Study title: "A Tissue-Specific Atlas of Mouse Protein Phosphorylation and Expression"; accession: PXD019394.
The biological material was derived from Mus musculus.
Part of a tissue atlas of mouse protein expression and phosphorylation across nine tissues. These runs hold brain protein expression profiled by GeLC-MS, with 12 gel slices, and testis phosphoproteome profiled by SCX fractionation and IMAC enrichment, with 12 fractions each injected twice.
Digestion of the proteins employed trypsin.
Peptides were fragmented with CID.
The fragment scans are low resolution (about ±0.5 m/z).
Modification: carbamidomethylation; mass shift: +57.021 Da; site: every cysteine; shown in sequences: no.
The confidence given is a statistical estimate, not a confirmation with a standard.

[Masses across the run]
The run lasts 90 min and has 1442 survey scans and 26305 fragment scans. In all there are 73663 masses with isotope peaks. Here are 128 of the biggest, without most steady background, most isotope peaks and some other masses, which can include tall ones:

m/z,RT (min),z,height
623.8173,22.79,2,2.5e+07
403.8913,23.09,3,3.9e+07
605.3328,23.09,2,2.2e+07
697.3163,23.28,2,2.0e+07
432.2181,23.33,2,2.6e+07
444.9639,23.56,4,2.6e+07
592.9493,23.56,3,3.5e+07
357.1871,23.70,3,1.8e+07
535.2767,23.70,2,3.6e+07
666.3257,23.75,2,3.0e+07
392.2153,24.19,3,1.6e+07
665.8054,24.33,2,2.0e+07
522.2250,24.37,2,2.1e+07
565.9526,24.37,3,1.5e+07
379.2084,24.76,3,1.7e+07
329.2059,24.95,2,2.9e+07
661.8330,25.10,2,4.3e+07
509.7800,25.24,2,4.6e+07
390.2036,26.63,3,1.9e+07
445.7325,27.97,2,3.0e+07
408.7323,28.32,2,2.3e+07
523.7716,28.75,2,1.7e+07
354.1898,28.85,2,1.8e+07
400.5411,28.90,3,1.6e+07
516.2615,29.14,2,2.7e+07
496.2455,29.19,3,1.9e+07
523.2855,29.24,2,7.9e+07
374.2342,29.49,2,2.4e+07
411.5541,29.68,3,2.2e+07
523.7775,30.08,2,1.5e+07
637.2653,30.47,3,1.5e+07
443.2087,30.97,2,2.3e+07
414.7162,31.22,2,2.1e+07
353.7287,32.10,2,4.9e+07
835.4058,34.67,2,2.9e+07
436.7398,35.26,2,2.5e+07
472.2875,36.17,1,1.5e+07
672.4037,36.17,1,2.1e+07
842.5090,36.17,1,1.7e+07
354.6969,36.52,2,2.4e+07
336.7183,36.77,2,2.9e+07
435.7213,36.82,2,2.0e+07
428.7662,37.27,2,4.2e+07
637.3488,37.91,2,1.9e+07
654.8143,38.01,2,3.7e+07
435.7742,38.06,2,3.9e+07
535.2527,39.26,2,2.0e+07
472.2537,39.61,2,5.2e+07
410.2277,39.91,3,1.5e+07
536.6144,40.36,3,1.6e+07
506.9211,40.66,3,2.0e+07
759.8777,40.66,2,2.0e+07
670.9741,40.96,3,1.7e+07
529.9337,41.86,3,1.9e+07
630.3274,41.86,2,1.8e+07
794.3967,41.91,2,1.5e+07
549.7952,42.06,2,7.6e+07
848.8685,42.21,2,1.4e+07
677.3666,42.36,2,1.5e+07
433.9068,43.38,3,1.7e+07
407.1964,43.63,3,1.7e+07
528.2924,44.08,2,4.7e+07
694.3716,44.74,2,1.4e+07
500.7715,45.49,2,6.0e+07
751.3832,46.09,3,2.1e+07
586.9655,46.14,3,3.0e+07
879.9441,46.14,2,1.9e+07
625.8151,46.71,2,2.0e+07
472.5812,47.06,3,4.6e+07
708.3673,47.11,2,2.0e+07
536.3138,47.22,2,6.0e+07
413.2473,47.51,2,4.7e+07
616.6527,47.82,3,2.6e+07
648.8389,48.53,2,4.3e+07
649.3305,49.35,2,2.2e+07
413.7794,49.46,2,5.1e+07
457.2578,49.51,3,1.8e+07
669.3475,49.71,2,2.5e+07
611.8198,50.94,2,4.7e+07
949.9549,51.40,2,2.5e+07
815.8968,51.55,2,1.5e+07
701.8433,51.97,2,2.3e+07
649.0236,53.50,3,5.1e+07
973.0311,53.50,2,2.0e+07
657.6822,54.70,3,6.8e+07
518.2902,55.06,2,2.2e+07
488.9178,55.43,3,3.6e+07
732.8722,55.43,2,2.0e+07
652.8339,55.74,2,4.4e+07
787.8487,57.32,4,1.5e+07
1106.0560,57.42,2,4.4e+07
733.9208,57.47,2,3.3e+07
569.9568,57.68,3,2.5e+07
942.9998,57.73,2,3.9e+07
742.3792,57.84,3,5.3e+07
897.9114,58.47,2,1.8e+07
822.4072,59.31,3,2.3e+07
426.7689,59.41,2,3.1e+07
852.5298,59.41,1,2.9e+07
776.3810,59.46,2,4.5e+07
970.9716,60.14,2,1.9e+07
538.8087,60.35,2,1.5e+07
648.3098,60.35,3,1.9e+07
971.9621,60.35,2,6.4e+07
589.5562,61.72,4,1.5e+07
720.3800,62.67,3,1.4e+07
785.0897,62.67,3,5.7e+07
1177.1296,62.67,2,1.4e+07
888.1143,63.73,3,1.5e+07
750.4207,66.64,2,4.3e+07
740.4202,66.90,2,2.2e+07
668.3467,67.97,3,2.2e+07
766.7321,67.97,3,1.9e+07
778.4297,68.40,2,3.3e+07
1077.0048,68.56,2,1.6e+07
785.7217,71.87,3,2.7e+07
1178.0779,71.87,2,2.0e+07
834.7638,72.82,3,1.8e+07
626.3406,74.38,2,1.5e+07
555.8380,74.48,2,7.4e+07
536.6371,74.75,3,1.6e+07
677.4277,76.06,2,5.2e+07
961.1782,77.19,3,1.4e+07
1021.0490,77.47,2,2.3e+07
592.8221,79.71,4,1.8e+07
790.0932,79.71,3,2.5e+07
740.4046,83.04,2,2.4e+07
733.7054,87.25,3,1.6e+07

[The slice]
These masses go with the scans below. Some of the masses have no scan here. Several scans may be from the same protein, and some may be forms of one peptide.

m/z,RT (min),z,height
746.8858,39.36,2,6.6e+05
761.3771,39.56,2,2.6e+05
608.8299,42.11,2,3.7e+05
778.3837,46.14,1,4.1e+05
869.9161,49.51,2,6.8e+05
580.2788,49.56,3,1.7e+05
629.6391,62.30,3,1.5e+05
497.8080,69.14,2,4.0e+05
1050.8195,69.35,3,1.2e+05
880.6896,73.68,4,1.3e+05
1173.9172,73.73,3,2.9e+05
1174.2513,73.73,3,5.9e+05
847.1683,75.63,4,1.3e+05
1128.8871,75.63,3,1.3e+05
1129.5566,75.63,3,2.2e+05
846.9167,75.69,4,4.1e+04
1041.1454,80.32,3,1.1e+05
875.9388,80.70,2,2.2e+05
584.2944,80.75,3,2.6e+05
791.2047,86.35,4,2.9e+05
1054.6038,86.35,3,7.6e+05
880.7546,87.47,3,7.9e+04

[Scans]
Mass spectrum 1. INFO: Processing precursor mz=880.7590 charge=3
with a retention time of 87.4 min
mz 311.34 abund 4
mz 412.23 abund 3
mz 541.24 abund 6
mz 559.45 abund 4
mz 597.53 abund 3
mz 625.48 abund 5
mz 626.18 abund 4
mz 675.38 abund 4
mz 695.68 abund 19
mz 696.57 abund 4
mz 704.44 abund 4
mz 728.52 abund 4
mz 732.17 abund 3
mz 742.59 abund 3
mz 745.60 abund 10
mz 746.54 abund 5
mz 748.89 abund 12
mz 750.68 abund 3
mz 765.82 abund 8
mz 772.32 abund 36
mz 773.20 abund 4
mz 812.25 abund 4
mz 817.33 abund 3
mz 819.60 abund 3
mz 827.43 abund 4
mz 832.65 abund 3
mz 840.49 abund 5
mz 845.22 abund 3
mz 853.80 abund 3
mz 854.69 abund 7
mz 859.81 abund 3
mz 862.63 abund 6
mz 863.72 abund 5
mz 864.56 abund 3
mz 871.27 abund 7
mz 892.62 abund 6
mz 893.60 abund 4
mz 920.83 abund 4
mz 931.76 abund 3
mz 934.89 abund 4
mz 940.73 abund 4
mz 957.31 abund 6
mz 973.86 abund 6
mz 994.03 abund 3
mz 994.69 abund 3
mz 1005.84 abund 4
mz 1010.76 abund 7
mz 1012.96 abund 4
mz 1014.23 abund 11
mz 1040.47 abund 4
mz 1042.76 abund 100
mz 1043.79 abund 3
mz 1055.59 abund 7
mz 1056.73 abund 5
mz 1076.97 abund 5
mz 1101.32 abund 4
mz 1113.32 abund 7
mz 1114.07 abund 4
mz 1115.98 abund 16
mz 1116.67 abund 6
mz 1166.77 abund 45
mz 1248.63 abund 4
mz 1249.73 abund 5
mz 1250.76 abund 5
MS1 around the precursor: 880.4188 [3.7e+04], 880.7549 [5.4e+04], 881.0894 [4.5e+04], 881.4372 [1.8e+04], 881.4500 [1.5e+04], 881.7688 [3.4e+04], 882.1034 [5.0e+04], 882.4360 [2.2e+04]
Peptide candidates:
  SDVITVLEQQDM(ox)WWFGEVQGQK selected as M+1: weak, 40%
What each peak is:
y5 559.45
y7 745.60
y7 isotope 746.54
b13-H2O^2 772.32
y8 892.62
y18^2 1113.32

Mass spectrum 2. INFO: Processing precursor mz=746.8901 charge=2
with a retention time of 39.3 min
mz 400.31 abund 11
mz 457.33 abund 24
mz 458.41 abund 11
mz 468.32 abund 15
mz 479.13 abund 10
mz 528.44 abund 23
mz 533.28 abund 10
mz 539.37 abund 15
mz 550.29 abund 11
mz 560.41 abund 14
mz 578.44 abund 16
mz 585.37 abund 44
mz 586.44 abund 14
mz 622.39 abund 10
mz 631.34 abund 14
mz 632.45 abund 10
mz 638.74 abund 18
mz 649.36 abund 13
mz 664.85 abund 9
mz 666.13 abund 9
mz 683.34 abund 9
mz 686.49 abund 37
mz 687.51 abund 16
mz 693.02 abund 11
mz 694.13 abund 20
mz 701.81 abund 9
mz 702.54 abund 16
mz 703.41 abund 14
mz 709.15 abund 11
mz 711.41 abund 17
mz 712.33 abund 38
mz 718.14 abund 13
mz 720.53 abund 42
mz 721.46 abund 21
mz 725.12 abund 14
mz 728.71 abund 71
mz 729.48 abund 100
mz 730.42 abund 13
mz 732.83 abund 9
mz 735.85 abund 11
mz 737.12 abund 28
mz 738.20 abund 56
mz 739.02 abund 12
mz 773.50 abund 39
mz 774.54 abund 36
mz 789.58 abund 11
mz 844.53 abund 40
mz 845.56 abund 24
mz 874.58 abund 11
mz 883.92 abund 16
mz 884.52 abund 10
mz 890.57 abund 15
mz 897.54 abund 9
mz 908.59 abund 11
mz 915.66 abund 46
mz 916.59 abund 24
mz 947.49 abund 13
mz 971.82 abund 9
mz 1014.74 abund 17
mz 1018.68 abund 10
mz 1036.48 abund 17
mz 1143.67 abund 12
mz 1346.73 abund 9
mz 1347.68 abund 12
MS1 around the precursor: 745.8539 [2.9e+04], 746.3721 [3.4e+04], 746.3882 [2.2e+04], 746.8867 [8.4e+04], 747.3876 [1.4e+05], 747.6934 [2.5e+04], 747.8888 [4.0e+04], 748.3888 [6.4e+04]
Peptide candidates:
  YSVEVAASTGAGPGVK: strong, 90%
What each peak is:
y4 400.31
y5 457.33
b4 479.13
y6 528.44
a5 550.29
b5-H2O 560.41
b5 578.44
y7 585.37
y7 isotope 586.44
b6-H2O 631.34
b6 649.36
y8 686.49
y8 isotope 687.51
b7-H2O 702.54
b7 720.53
b7 isotope 721.46
parent-H2O^2 738.20
y9 773.50
b8-H2O 789.58
y10 844.53
y10 isotope 845.56
b9-H2O 890.57
y11-H2O 897.54
b9 908.59
y11 915.66
y11 isotope 916.59
b10-H2O 947.49
y12 1014.74
b11-H2O 1018.68
b11 1036.48
y13 1143.67
b15 1346.73

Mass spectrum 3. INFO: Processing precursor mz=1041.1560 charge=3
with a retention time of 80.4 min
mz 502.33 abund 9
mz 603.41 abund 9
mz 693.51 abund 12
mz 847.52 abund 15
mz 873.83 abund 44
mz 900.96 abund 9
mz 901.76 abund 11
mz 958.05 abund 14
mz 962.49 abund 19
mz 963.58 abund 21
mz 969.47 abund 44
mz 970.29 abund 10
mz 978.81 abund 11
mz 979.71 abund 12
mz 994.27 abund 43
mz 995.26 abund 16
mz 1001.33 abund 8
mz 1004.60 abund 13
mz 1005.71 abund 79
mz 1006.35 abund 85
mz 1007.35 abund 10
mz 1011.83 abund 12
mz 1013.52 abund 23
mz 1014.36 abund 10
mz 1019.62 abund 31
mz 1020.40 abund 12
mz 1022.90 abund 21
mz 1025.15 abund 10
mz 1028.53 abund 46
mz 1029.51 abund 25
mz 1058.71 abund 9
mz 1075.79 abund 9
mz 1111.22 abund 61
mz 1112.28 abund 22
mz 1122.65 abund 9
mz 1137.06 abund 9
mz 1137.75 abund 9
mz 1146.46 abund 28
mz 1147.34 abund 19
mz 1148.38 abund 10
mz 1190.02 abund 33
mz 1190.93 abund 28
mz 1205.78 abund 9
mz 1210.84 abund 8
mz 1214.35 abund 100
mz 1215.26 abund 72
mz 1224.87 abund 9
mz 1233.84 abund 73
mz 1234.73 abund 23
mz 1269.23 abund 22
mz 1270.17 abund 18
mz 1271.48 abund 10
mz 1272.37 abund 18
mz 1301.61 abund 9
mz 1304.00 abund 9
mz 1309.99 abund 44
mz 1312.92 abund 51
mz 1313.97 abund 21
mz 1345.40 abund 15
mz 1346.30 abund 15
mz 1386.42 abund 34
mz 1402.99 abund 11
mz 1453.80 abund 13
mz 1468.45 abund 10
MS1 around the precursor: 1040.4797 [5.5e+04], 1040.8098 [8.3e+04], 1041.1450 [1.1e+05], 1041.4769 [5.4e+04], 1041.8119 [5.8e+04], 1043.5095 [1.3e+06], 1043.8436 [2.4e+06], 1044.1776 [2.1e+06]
Peptide candidates:
  LTTDM(ox)DPSQQWCSDLHLLDMLTPTER selected as M+2: moderate, 70%
  LTTDM(ox)DPSQQ(deam)WCSDLHLLDMLTPTER selected as M+1: very weak, 10%
  LTTDM(ox)DPSQ(deam)QWCSDLHLLDMLTPTER selected as M+1: very weak, 10%
A deamidated peptide is hard to tell from a heavier isotope of the unmodified one.
What each peak is for the leading candidate:
y4 502.33
y5 603.41
y7 847.52
y15^2 900.96
y8 962.49
y24^3 969.47
y16^2 994.27
b17^2 1022.90
y9 1075.79
b19^2 1137.06
y20^2 1214.35
y21^2 1271.48
b22^2 1309.99
y22^2 1345.40
y23^2 1402.99

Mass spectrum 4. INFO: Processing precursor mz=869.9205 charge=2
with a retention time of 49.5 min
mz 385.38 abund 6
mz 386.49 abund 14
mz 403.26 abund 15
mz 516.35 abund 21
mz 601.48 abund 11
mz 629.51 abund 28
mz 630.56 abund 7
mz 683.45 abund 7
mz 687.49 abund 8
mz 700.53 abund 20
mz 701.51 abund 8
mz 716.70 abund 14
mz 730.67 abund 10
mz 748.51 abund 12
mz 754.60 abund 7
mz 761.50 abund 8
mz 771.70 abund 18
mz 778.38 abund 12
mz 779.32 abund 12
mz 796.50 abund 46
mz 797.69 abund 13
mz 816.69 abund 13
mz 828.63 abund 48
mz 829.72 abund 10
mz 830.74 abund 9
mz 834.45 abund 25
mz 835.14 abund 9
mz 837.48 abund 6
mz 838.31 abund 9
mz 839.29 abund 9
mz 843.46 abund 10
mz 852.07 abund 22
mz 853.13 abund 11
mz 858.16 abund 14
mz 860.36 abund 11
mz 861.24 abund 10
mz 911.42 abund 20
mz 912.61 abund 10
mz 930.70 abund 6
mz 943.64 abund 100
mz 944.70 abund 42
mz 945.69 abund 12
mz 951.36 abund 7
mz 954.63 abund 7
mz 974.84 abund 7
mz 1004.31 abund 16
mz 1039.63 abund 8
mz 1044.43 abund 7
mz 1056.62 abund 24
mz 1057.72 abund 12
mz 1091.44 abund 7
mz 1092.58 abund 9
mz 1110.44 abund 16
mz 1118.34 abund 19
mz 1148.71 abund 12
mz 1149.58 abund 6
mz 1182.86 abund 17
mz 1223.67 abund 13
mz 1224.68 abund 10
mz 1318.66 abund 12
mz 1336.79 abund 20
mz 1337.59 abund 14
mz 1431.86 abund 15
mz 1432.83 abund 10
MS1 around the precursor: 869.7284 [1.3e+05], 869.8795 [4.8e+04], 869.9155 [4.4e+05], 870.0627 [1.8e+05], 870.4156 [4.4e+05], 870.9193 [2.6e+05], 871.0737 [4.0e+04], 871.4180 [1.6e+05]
Peptide candidates:
  FCSCQLN(deam)GAALIQQK: very strong, 99%
What each peak is:
y3-H2O 385.38
y3 403.26
y4 516.35
y5 629.51
y5 isotope 630.56
y6 700.53
y6 isotope 701.51
y13^2 716.70
y7-NH3 754.60
y7 771.70
b6-H2O 778.38
b6-NH3 779.32
b6 796.50
b6 isotope 797.69
y8 828.63
y8 isotope 829.72
b7 911.42
b7 isotope 912.61
y9 943.64
y9 isotope 944.70
b8-NH3 951.36
b9 or y10-NH3 1039.63
y10 1056.62
y10 isotope 1057.72
b10-H2O 1092.58
b10 1110.44
b11 1223.67
b11 isotope 1224.68
b12-H2O 1318.66
b12 1336.79
y13 1431.86
y13 isotope 1432.83

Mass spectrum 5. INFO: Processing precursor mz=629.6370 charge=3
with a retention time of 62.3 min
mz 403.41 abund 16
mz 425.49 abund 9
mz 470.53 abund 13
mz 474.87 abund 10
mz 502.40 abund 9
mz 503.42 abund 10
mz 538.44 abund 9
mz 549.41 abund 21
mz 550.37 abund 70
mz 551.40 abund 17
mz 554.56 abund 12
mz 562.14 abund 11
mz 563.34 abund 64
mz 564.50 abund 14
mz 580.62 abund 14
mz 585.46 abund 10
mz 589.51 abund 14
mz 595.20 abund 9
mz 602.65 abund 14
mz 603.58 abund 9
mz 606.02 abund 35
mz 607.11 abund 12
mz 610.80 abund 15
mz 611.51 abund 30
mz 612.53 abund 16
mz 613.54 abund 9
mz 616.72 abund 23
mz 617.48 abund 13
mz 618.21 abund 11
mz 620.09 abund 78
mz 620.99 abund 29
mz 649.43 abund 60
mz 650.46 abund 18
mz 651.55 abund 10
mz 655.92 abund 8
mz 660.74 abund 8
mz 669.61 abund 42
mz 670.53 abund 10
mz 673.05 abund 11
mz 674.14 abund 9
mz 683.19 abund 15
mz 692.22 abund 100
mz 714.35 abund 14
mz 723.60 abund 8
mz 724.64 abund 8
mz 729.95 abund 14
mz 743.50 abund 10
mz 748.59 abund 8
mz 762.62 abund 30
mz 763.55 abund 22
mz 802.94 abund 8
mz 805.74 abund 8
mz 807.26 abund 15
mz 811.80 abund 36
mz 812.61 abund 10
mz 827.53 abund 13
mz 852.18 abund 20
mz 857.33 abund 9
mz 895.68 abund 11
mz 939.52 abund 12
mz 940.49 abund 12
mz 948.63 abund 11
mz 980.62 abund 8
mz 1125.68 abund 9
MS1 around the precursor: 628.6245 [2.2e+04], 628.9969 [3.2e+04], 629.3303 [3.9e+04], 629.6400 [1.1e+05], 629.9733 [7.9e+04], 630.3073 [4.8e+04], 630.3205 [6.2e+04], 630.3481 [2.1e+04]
Peptide candidates:
  PSGASHGESEWLVFEVR: very strong, 99%
What each peak is:
y3 403.41
b10^2 470.53
y4 550.37
y4 isotope 551.40
b11^2 563.34
b12^2 620.09
y5 649.43
y5 isotope 650.46
b13^2 669.61
y6 762.62
y15^2 852.18
b16^2 857.33
y16^2 895.68
b10 939.52
y7 948.63
b11 1125.68

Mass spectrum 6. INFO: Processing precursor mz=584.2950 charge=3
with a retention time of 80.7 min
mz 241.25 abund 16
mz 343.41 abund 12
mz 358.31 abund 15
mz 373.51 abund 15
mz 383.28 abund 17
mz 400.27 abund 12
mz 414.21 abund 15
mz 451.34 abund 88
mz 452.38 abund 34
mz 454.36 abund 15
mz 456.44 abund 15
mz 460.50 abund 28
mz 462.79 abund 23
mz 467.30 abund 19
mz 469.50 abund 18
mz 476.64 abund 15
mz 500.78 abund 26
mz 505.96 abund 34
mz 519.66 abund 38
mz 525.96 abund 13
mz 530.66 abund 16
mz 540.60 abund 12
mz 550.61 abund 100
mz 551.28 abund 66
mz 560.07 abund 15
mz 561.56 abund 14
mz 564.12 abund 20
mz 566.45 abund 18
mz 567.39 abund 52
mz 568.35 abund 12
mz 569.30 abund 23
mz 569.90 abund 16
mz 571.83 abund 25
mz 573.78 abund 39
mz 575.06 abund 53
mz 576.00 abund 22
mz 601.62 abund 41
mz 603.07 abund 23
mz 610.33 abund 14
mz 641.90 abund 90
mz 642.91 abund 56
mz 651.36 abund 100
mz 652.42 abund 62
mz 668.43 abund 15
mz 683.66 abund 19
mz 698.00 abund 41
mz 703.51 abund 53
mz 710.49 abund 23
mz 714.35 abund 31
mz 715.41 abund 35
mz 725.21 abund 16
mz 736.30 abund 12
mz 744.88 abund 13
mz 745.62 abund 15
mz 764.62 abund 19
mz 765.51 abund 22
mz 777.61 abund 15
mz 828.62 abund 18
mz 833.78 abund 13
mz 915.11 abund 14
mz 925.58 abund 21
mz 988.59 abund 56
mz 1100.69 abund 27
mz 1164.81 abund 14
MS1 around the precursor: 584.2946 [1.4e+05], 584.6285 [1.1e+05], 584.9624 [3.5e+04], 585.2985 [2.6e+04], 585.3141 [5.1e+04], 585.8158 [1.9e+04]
Peptide candidates:
  DLEQEVLCITVFER: very strong, 99%
What each peak is:
b3 358.31
b7^2 414.21
y3 451.34
y3 isotope 452.38
y7^2 462.79
y8^2 519.66
y4 or b9^2 550.61
y9^2 569.30
b10^2 601.62
b11-H2O^2 641.90
y5 651.36
b6 714.35
b12-H2O^2 715.41
y6 764.62
b9 1100.69

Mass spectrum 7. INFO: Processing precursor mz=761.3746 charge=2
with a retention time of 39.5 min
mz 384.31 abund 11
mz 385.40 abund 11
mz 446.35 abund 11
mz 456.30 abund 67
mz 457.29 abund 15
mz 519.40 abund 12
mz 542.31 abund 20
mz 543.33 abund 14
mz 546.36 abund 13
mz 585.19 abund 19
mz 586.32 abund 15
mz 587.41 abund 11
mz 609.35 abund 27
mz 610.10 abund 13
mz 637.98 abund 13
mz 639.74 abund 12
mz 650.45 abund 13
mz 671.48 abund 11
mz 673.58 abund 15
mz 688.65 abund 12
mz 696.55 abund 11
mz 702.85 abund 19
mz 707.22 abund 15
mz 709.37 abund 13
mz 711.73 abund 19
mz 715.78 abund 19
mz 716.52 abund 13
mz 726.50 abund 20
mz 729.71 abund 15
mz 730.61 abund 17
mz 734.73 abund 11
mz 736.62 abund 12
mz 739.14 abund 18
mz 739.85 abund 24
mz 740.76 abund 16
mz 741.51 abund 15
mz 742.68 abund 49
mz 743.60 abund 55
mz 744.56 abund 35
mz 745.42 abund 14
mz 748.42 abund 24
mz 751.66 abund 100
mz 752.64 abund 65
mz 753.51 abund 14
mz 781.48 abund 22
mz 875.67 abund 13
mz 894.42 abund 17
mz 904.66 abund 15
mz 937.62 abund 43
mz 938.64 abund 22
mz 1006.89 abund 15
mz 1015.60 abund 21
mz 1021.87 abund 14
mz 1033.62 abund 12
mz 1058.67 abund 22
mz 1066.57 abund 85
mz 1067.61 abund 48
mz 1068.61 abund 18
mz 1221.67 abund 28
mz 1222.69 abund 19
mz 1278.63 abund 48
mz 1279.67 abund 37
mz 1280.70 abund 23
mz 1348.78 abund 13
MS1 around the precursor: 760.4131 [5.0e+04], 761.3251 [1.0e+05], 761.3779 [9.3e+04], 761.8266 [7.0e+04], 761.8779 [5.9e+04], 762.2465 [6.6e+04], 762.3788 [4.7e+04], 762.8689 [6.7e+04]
Peptide candidates:
  SRPDEGVYICVAR: strong, 90%
What each peak is:
b4 456.30
b4 isotope 457.29
b5 585.19
y6 781.48
y8 937.62
y8 isotope 938.64
y9 1066.57
y9 isotope 1067.61
y11 1278.63
y11 isotope 1279.67

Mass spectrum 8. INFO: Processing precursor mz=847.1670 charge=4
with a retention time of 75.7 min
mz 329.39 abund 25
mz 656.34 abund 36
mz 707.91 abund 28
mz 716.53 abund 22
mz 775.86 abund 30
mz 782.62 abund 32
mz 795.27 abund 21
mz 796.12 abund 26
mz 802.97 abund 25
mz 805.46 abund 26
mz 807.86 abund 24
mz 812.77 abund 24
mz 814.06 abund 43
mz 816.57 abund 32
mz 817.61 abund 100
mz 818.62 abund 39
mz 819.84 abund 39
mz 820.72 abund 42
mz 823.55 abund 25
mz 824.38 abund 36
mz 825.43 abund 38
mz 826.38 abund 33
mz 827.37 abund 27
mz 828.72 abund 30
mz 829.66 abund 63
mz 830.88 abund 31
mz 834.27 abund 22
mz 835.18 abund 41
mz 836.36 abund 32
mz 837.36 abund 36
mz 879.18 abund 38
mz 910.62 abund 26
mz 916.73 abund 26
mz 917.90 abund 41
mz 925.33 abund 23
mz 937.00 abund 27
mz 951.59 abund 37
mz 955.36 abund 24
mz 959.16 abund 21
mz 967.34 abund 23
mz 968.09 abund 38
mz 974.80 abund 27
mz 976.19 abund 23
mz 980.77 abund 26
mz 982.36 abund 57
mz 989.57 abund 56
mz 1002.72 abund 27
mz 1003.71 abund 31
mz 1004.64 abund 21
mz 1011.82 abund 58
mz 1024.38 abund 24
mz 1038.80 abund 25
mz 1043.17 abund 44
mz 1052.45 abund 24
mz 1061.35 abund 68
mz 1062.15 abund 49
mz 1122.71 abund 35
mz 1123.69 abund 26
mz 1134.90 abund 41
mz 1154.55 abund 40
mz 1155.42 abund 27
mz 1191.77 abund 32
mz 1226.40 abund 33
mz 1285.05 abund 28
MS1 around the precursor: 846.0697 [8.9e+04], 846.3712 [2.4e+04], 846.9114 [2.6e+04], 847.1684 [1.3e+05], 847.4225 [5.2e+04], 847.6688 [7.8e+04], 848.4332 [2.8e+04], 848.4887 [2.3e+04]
Peptide candidates:
  LEWIQAHVQCEGLSEQLVFNSVTNCLGPR selected as M+1: very weak, 35%
  LEWIQ(deam)AHVQCEGLSEQLVFNSVTNCLGPR: very weak, 30%
  LEWIQAHVQ(deam)CEGLSEQLVFNSVTNCLGPR: very weak, 10%
What each peak is for the leading candidate:
y3 329.39
y6 716.53
y14^2 802.97
y7 or b14-H2O^2 817.61
b16^2 955.36
y17^2 967.34
b17-H2O^2 1002.72
y9 1003.71
y9 isotope 1004.64
b17^2 1011.82
b18^2 1061.35
b19^2 1134.90
b20^2 1191.77
b22^2 1285.05

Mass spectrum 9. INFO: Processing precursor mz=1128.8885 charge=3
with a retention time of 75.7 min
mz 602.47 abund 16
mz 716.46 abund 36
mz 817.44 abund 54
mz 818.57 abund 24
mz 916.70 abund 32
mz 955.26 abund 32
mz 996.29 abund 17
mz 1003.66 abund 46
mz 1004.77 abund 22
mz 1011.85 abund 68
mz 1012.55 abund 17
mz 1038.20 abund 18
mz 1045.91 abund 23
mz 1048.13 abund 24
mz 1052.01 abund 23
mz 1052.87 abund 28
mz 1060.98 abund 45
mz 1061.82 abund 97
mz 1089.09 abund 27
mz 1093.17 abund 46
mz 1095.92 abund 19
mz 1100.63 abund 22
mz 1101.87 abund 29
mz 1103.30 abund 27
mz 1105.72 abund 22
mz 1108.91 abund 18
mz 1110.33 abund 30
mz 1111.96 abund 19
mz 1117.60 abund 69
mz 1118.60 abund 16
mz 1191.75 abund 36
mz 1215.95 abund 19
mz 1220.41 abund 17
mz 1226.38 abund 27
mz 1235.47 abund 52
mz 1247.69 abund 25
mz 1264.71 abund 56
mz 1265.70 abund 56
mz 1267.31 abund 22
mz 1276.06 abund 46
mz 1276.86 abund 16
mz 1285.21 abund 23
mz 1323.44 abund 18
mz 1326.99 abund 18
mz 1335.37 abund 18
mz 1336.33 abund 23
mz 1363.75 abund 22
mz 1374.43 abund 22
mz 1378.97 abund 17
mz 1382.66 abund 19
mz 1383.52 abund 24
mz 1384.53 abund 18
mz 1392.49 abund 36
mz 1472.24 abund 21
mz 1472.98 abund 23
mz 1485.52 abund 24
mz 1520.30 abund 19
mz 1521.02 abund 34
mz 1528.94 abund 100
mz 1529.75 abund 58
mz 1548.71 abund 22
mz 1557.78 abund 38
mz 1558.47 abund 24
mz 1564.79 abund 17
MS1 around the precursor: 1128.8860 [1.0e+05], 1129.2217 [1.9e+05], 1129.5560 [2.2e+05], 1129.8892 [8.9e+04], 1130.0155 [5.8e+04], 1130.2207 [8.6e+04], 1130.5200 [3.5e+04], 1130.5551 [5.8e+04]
Peptide candidates:
  LEWIQAHVQCEGLSEQLVFNSVTNCLGPR: very strong, 99%
What each peak is:
y5 602.47
y6 716.46
y7 817.44
y7 isotope 818.57
y8 916.70
b16^2 955.26
y18^2 996.29
y9 1003.66
y9 isotope 1004.77
b17^2 1011.85
b18^2 or y19^2 1060.98
y10-NH3 1100.63
b9 1105.72
y10 1117.60
y10 isotope 1118.60
b20^2 1191.75
b21-H2O^2 1226.38
b21^2 1235.47
b10-H2O or y11-NH3 1247.69
y11 1264.71
b23^2 1335.37
y12 1363.75
b24^2 1392.49
b25^2 1472.24
b26^2 1528.94
b13 1564.79

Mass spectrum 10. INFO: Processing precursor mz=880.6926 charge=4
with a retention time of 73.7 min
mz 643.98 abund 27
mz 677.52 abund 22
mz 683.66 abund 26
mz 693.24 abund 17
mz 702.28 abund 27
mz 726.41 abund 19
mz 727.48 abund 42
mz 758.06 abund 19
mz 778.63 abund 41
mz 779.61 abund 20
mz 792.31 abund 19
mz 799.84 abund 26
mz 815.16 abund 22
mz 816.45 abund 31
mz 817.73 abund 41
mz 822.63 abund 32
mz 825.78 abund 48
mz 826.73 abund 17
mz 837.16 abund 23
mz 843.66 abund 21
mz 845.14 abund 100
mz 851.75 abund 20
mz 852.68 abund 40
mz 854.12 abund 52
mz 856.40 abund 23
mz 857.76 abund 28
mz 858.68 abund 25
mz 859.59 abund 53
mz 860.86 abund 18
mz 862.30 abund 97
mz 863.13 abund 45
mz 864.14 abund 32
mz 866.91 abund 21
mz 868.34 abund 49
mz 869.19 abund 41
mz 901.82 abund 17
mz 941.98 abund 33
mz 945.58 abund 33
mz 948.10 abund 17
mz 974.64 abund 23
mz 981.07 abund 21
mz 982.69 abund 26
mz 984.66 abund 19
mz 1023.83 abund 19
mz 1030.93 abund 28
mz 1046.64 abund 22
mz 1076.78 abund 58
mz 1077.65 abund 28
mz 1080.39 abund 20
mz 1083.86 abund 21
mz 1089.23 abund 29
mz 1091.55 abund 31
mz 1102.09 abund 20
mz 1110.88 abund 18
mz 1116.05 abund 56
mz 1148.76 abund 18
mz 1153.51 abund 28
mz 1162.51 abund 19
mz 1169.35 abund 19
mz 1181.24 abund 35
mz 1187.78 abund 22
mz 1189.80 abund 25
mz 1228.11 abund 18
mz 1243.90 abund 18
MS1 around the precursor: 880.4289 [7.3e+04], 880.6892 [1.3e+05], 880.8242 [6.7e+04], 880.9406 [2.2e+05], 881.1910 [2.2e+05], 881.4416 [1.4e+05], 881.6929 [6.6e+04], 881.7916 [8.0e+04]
Peptide candidates:
  SEPQFIQLDSHGNPVSPEDQVSLAQQISDVVR: strong, 90%
What each peak is:
b6 702.28
b13^2 727.48
y7 816.45
y20^2 1091.55

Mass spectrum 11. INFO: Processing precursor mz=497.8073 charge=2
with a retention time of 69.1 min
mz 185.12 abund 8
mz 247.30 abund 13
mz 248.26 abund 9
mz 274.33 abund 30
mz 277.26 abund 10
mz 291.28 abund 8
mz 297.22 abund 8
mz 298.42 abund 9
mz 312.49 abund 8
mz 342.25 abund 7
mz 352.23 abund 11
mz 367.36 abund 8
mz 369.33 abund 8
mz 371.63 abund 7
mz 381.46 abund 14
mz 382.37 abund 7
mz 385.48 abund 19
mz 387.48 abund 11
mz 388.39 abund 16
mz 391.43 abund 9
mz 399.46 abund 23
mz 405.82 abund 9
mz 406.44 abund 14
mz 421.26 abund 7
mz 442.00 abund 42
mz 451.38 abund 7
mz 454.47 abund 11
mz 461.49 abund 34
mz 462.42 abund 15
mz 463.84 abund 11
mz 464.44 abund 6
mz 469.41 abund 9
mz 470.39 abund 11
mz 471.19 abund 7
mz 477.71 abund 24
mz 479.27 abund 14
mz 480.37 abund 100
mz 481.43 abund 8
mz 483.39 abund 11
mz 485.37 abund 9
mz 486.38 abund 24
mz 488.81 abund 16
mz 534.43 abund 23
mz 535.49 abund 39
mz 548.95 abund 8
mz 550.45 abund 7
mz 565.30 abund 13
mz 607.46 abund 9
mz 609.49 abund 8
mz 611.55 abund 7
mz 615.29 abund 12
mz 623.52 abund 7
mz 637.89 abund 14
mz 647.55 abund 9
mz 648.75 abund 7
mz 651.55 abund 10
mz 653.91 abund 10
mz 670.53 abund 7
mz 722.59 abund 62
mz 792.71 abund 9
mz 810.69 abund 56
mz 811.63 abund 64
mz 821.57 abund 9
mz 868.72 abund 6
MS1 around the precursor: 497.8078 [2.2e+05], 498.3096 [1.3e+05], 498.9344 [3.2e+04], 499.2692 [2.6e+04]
Peptide candidates:
  AIYLFLVR: very strong, 99%
What each peak is:
y2 274.33
y3 387.48
b4 461.49
y4 534.43
y5 647.55
y6 810.69

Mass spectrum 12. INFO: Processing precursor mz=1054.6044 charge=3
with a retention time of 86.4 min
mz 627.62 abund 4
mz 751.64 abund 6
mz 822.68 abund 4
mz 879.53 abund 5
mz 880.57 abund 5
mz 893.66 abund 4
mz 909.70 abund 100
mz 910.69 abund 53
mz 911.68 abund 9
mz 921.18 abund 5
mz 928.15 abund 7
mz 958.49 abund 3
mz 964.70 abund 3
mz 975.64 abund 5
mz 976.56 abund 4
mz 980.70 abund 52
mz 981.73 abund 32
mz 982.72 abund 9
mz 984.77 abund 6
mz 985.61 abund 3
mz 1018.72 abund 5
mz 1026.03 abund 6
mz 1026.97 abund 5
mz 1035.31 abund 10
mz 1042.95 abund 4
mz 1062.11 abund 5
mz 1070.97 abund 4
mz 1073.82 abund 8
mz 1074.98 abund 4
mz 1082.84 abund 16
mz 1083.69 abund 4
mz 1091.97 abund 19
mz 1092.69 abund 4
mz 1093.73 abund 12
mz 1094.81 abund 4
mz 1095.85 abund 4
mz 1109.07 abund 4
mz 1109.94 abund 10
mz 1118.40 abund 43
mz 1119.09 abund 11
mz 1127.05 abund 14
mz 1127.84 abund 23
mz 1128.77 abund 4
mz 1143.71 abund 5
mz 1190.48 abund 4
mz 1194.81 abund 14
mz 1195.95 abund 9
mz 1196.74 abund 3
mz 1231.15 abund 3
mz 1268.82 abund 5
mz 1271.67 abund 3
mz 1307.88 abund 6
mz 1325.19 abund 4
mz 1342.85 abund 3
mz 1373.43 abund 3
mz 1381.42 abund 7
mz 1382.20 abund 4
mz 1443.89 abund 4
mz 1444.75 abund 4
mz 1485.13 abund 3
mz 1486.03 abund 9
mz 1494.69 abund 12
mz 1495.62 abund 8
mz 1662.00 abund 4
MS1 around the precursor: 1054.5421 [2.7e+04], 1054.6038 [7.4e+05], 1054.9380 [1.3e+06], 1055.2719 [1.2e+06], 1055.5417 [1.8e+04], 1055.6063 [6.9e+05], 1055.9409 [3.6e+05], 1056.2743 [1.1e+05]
Peptide candidates:
  KPEIAQVIASYAATGPEQLTLAPGQLILIR: very strong, 98%
What each peak is:
b8 879.53
y8 909.70
b18^2 928.15
y9 980.70
b19^2 984.77
b20^2 1035.31
b21-H2O^2 1082.84
b21^2 1091.97
y10 1093.73
y10 isotope 1094.81
b22-H2O^2 1118.40
b22^2 1127.05
y11 1194.81
y11 isotope 1195.95
b12 1271.67
y12 1307.88
b13 1342.85
b27^2 1381.42
b14 1443.89
b29^2 1494.69
y15 1662.00

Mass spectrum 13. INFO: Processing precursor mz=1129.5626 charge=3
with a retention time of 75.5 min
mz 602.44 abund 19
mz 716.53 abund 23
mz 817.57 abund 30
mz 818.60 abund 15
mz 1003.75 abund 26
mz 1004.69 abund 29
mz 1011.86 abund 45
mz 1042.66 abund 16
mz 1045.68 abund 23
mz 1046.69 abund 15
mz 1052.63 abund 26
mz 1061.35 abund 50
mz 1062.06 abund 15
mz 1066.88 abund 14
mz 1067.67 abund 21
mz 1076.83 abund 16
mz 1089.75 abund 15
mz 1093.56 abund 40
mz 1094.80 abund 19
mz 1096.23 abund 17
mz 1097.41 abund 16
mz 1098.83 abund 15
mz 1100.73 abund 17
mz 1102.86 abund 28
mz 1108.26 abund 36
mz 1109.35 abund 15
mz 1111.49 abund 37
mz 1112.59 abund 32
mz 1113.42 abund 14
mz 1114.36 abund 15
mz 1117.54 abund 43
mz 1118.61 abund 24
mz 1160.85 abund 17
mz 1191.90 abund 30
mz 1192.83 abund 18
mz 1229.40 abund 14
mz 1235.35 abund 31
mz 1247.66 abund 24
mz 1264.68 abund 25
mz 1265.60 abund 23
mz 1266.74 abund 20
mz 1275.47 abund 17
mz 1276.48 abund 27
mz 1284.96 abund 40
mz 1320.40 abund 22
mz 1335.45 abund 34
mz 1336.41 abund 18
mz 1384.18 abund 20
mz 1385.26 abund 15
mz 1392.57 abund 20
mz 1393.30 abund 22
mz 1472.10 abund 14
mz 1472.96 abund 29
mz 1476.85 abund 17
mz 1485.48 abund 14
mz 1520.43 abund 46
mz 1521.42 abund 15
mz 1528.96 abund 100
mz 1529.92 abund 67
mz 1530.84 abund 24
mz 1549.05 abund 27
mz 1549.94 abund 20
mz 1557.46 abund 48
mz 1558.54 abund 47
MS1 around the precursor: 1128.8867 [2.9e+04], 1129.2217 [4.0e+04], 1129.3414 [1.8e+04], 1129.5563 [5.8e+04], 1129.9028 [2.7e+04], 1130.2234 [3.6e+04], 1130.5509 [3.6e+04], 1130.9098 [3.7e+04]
Peptide candidates:
  LEWIQAHVQCEGLSEQLVFNSVTNCLGPR selected as M+2: moderate, 65%
  LEWIQAHVQ(deam)CEGLSEQLVFNSVTNCLGPR selected as M+1: very weak, 10%
  LEWIQ(deam)AHVQCEGLSEQLVFNSVTNCLGPR selected as M+1: very weak, 10%
A deamidated peptide is hard to tell from a heavier isotope of the unmodified one.
What each peak is for the leading candidate:
y5 602.44
y6 716.53
y7 817.57
y7 isotope 818.60
y9 1003.75
b17^2 1011.86
b18^2 1061.35
y10 1117.54
y10 isotope 1118.61
b20^2 1191.90
b21^2 1235.35
b10-H2O or y11-NH3 1247.66
y11 1264.68
b22^2 1284.96
b23^2 1335.45
b24^2 1392.57
y13 1476.85
b26^2 1528.96
b27^2 1557.46

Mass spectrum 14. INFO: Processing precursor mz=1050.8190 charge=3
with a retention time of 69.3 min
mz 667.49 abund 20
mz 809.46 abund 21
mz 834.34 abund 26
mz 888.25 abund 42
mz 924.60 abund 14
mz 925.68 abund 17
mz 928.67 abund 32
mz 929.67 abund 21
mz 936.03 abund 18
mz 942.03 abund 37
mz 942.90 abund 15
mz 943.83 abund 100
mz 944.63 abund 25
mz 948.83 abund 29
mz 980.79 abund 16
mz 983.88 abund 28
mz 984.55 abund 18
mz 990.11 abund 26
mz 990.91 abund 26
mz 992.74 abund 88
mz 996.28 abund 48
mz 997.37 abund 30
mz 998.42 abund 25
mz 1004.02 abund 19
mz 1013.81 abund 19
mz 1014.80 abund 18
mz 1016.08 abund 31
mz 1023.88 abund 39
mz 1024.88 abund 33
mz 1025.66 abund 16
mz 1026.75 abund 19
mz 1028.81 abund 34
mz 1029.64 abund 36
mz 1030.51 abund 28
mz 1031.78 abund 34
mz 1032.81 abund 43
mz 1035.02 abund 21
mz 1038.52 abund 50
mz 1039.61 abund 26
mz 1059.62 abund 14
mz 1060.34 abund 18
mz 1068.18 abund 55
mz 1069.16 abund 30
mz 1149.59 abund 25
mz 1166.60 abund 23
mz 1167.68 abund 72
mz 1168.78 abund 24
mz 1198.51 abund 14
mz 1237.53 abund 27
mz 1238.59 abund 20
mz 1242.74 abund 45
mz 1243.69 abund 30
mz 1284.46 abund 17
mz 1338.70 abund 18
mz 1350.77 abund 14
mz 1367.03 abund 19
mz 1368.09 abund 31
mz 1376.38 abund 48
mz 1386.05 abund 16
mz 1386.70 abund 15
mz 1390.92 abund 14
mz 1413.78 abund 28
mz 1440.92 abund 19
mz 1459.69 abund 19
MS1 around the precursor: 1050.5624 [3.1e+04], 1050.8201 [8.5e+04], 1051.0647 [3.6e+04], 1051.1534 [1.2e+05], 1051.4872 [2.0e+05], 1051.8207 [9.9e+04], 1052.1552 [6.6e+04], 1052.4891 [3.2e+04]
Peptide candidates:
  TAVQPAVCQVIGM(ox)YDYTAQNDDELAFSK: strong, 90%
What each peak is:
b7 667.49
y8 924.60
y17^2 or b18^2 992.74
y9 1038.52
y9 isotope 1039.61
b11-H2O or y10-NH3 1149.59
y10 1166.60
b11 1167.68
b11 isotope 1168.78
y11 1237.53
y11 isotope 1238.59
y21^2 1242.74
y12 1338.70
y24^2 1376.38

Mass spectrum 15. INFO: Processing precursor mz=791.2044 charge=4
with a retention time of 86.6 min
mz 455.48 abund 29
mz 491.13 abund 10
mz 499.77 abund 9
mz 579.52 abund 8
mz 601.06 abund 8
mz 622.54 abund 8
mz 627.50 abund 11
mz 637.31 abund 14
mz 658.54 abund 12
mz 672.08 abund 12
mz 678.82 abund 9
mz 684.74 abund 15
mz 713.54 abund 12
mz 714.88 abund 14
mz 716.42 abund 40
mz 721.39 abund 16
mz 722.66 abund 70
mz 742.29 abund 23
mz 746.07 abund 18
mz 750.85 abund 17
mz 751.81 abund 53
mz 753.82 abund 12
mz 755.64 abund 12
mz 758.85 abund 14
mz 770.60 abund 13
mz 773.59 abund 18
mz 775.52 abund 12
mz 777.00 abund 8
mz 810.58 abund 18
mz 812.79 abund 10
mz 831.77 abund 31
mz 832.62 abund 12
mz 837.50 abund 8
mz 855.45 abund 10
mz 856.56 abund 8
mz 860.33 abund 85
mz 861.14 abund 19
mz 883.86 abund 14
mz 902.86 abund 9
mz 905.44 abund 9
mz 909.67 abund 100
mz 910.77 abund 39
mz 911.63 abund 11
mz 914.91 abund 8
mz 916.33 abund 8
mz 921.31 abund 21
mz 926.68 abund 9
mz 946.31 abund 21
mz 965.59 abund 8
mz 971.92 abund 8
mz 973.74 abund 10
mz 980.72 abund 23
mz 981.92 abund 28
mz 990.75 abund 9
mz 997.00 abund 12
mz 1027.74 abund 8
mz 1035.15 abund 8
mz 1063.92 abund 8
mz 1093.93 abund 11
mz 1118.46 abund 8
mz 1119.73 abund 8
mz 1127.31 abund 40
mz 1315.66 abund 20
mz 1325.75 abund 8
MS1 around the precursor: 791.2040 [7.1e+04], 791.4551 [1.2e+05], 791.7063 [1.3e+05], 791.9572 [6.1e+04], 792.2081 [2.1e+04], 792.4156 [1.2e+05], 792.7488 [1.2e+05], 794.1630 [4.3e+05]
The same neutral mass as scan 12, in a different charge state and at about the same time. Shared peaks include scan 12's b20^2, b22^2, y8 and y9.
Peptide candidates:
  KPEIAQVIASYAATGPEQLTLAPGQLILIR: strong, 90%
What each peak is:
y8^2 455.48
b11^2 601.06
y5 627.50
b13^2 672.08
b14^2 722.66
b15^2 750.85
y6 755.64
y15^2 831.77
y16^2 860.33
y8 909.67
y18^2 946.31
y9 980.72
y19^2 981.92
b20^2 1035.15
b22^2 1127.31
b13-NH3 1325.75

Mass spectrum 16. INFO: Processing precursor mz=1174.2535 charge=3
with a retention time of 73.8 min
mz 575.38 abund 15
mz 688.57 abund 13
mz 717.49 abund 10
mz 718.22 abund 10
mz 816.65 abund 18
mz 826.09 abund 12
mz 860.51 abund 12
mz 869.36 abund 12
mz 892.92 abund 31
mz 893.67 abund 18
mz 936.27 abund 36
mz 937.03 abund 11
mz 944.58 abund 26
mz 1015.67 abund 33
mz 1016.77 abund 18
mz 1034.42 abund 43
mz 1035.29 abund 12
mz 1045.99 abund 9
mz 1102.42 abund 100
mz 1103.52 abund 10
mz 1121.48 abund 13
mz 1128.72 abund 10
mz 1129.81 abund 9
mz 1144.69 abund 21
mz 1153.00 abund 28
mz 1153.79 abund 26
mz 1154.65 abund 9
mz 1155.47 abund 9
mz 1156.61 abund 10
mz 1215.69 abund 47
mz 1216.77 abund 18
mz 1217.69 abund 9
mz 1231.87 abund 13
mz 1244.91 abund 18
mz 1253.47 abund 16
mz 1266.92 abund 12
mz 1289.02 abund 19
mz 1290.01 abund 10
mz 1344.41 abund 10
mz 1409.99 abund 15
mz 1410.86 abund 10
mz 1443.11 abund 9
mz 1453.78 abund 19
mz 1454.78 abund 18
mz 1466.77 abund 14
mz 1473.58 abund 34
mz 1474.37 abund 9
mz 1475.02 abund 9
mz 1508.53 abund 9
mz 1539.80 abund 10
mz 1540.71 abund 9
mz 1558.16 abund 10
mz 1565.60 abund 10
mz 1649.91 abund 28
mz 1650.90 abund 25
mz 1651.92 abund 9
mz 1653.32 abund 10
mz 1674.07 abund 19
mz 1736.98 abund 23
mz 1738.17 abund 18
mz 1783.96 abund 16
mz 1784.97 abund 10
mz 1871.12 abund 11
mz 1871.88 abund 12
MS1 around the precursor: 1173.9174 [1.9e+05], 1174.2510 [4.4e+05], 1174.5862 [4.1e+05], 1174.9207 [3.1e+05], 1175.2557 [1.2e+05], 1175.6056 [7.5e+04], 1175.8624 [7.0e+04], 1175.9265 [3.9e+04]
Peptide candidates:
  SEPQFIQLDSHGNPVSPEDQVSLAQQISDVVR selected as M+1: weak, 50%
  SEPQFIQLDSHGN(deam)PVSPEDQVSLAQQISDVVR: very weak, 25%
  SEPQFIQLDSHGNPVSPEDQ(deam)VSLAQQISDVVR: very weak, 5%
What each peak is for the leading candidate:
y5 575.38
y6 688.57
y7 816.65
b16^2 869.36
y16^2 892.92
y17^2 936.27
y8 944.58
y9 1015.67
y9 isotope 1016.77
y19^2 1034.42
y10 1128.72
b21^2 1153.00
y11 1215.69
y11 isotope 1216.77
y23^2 1231.87
b23^2 1253.47
b24^2 or y24^2 1289.02
y26^2 1409.99
b13 1453.78
b13 isotope 1454.78
b27^2 1473.58
y28^2 1539.80
b15 1649.91
b15 isotope 1650.90
b16 1736.98
b16 isotope 1738.17
y16 1783.96
y16 isotope 1784.97
y17 1871.12

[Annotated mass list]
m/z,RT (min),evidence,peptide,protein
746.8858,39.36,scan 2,YSVEVAASTGAGPGVK,Robo1
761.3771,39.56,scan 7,SRPDEGVYICVAR,Robo1
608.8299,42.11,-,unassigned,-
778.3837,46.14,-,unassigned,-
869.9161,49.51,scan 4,FCSCQLN(deam)GAALIQQK,Itsn1
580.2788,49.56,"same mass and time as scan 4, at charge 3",FCSCQLN(deam)GAALIQQK,Itsn1
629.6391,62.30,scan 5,PSGASHGESEWLVFEVR,Robo1
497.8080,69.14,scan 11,AIYLFLVR,Robo1
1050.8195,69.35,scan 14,TAVQPAVCQVIGM(ox)YDYTAQNDDELAFSK,Itsn1
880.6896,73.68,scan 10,SEPQFIQLDSHGNPVSPEDQVSLAQQISDVVR,Robo1
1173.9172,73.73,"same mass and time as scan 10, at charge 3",SEPQFIQLDSHGNPVSPEDQVSLAQQISDVVR,Robo1
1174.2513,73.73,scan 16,SEPQFIQLDSHGNPVSPEDQVSLAQQISDVVR selected as M+1 (uncertain),"Robo1, if the peptide is right"
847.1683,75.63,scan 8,LEWIQAHVQCEGLSEQLVFNSVTNCLGPR selected as M+1 (only a guess),"Itsn1, if the peptide is right"
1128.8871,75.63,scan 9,LEWIQAHVQCEGLSEQLVFNSVTNCLGPR,Itsn1
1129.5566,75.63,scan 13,LEWIQAHVQCEGLSEQLVFNSVTNCLGPR selected as M+2 (uncertain),Itsn1
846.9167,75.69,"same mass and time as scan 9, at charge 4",LEWIQAHVQCEGLSEQLVFNSVTNCLGPR,Itsn1
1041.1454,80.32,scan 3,LTTDM(ox)DPSQQWCSDLHLLDMLTPTER selected as M+2 (uncertain),Itsn1
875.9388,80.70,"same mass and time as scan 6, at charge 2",DLEQEVLCITVFER,Itsn1
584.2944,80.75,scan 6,DLEQEVLCITVFER,Itsn1
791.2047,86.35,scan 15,KPEIAQVIASYAATGPEQLTLAPGQLILIR,Itsn1
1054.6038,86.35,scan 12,KPEIAQVIASYAATGPEQLTLAPGQLILIR,Itsn1
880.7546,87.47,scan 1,SDVITVLEQQDM(ox)WWFGEVQGQK selected as M+1 (only a guess),"Itsn1, if the peptide is right"

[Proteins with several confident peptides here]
- Scans 2, 5, 7, 10 and 11: 5 peptides of Roundabout homolog 1 (Robo1, O89026). These scans cover residues 99-111, 589-596, 674-690 and 809-856 of its 1612 residues. Scan 16 may belong here too.
- Scans 3, 4, 6, 9, 12, 13, 14 and 15: 6 peptides of Intersectin-1 (Itsn1, Q9Z0R4). These scans cover residues 1068-1097, 1144-1171, 1204-1229, 1325-1339, 1426-1454 and 1646-1659 of its 1714 residues. Scans 1 and 8 may belong here too.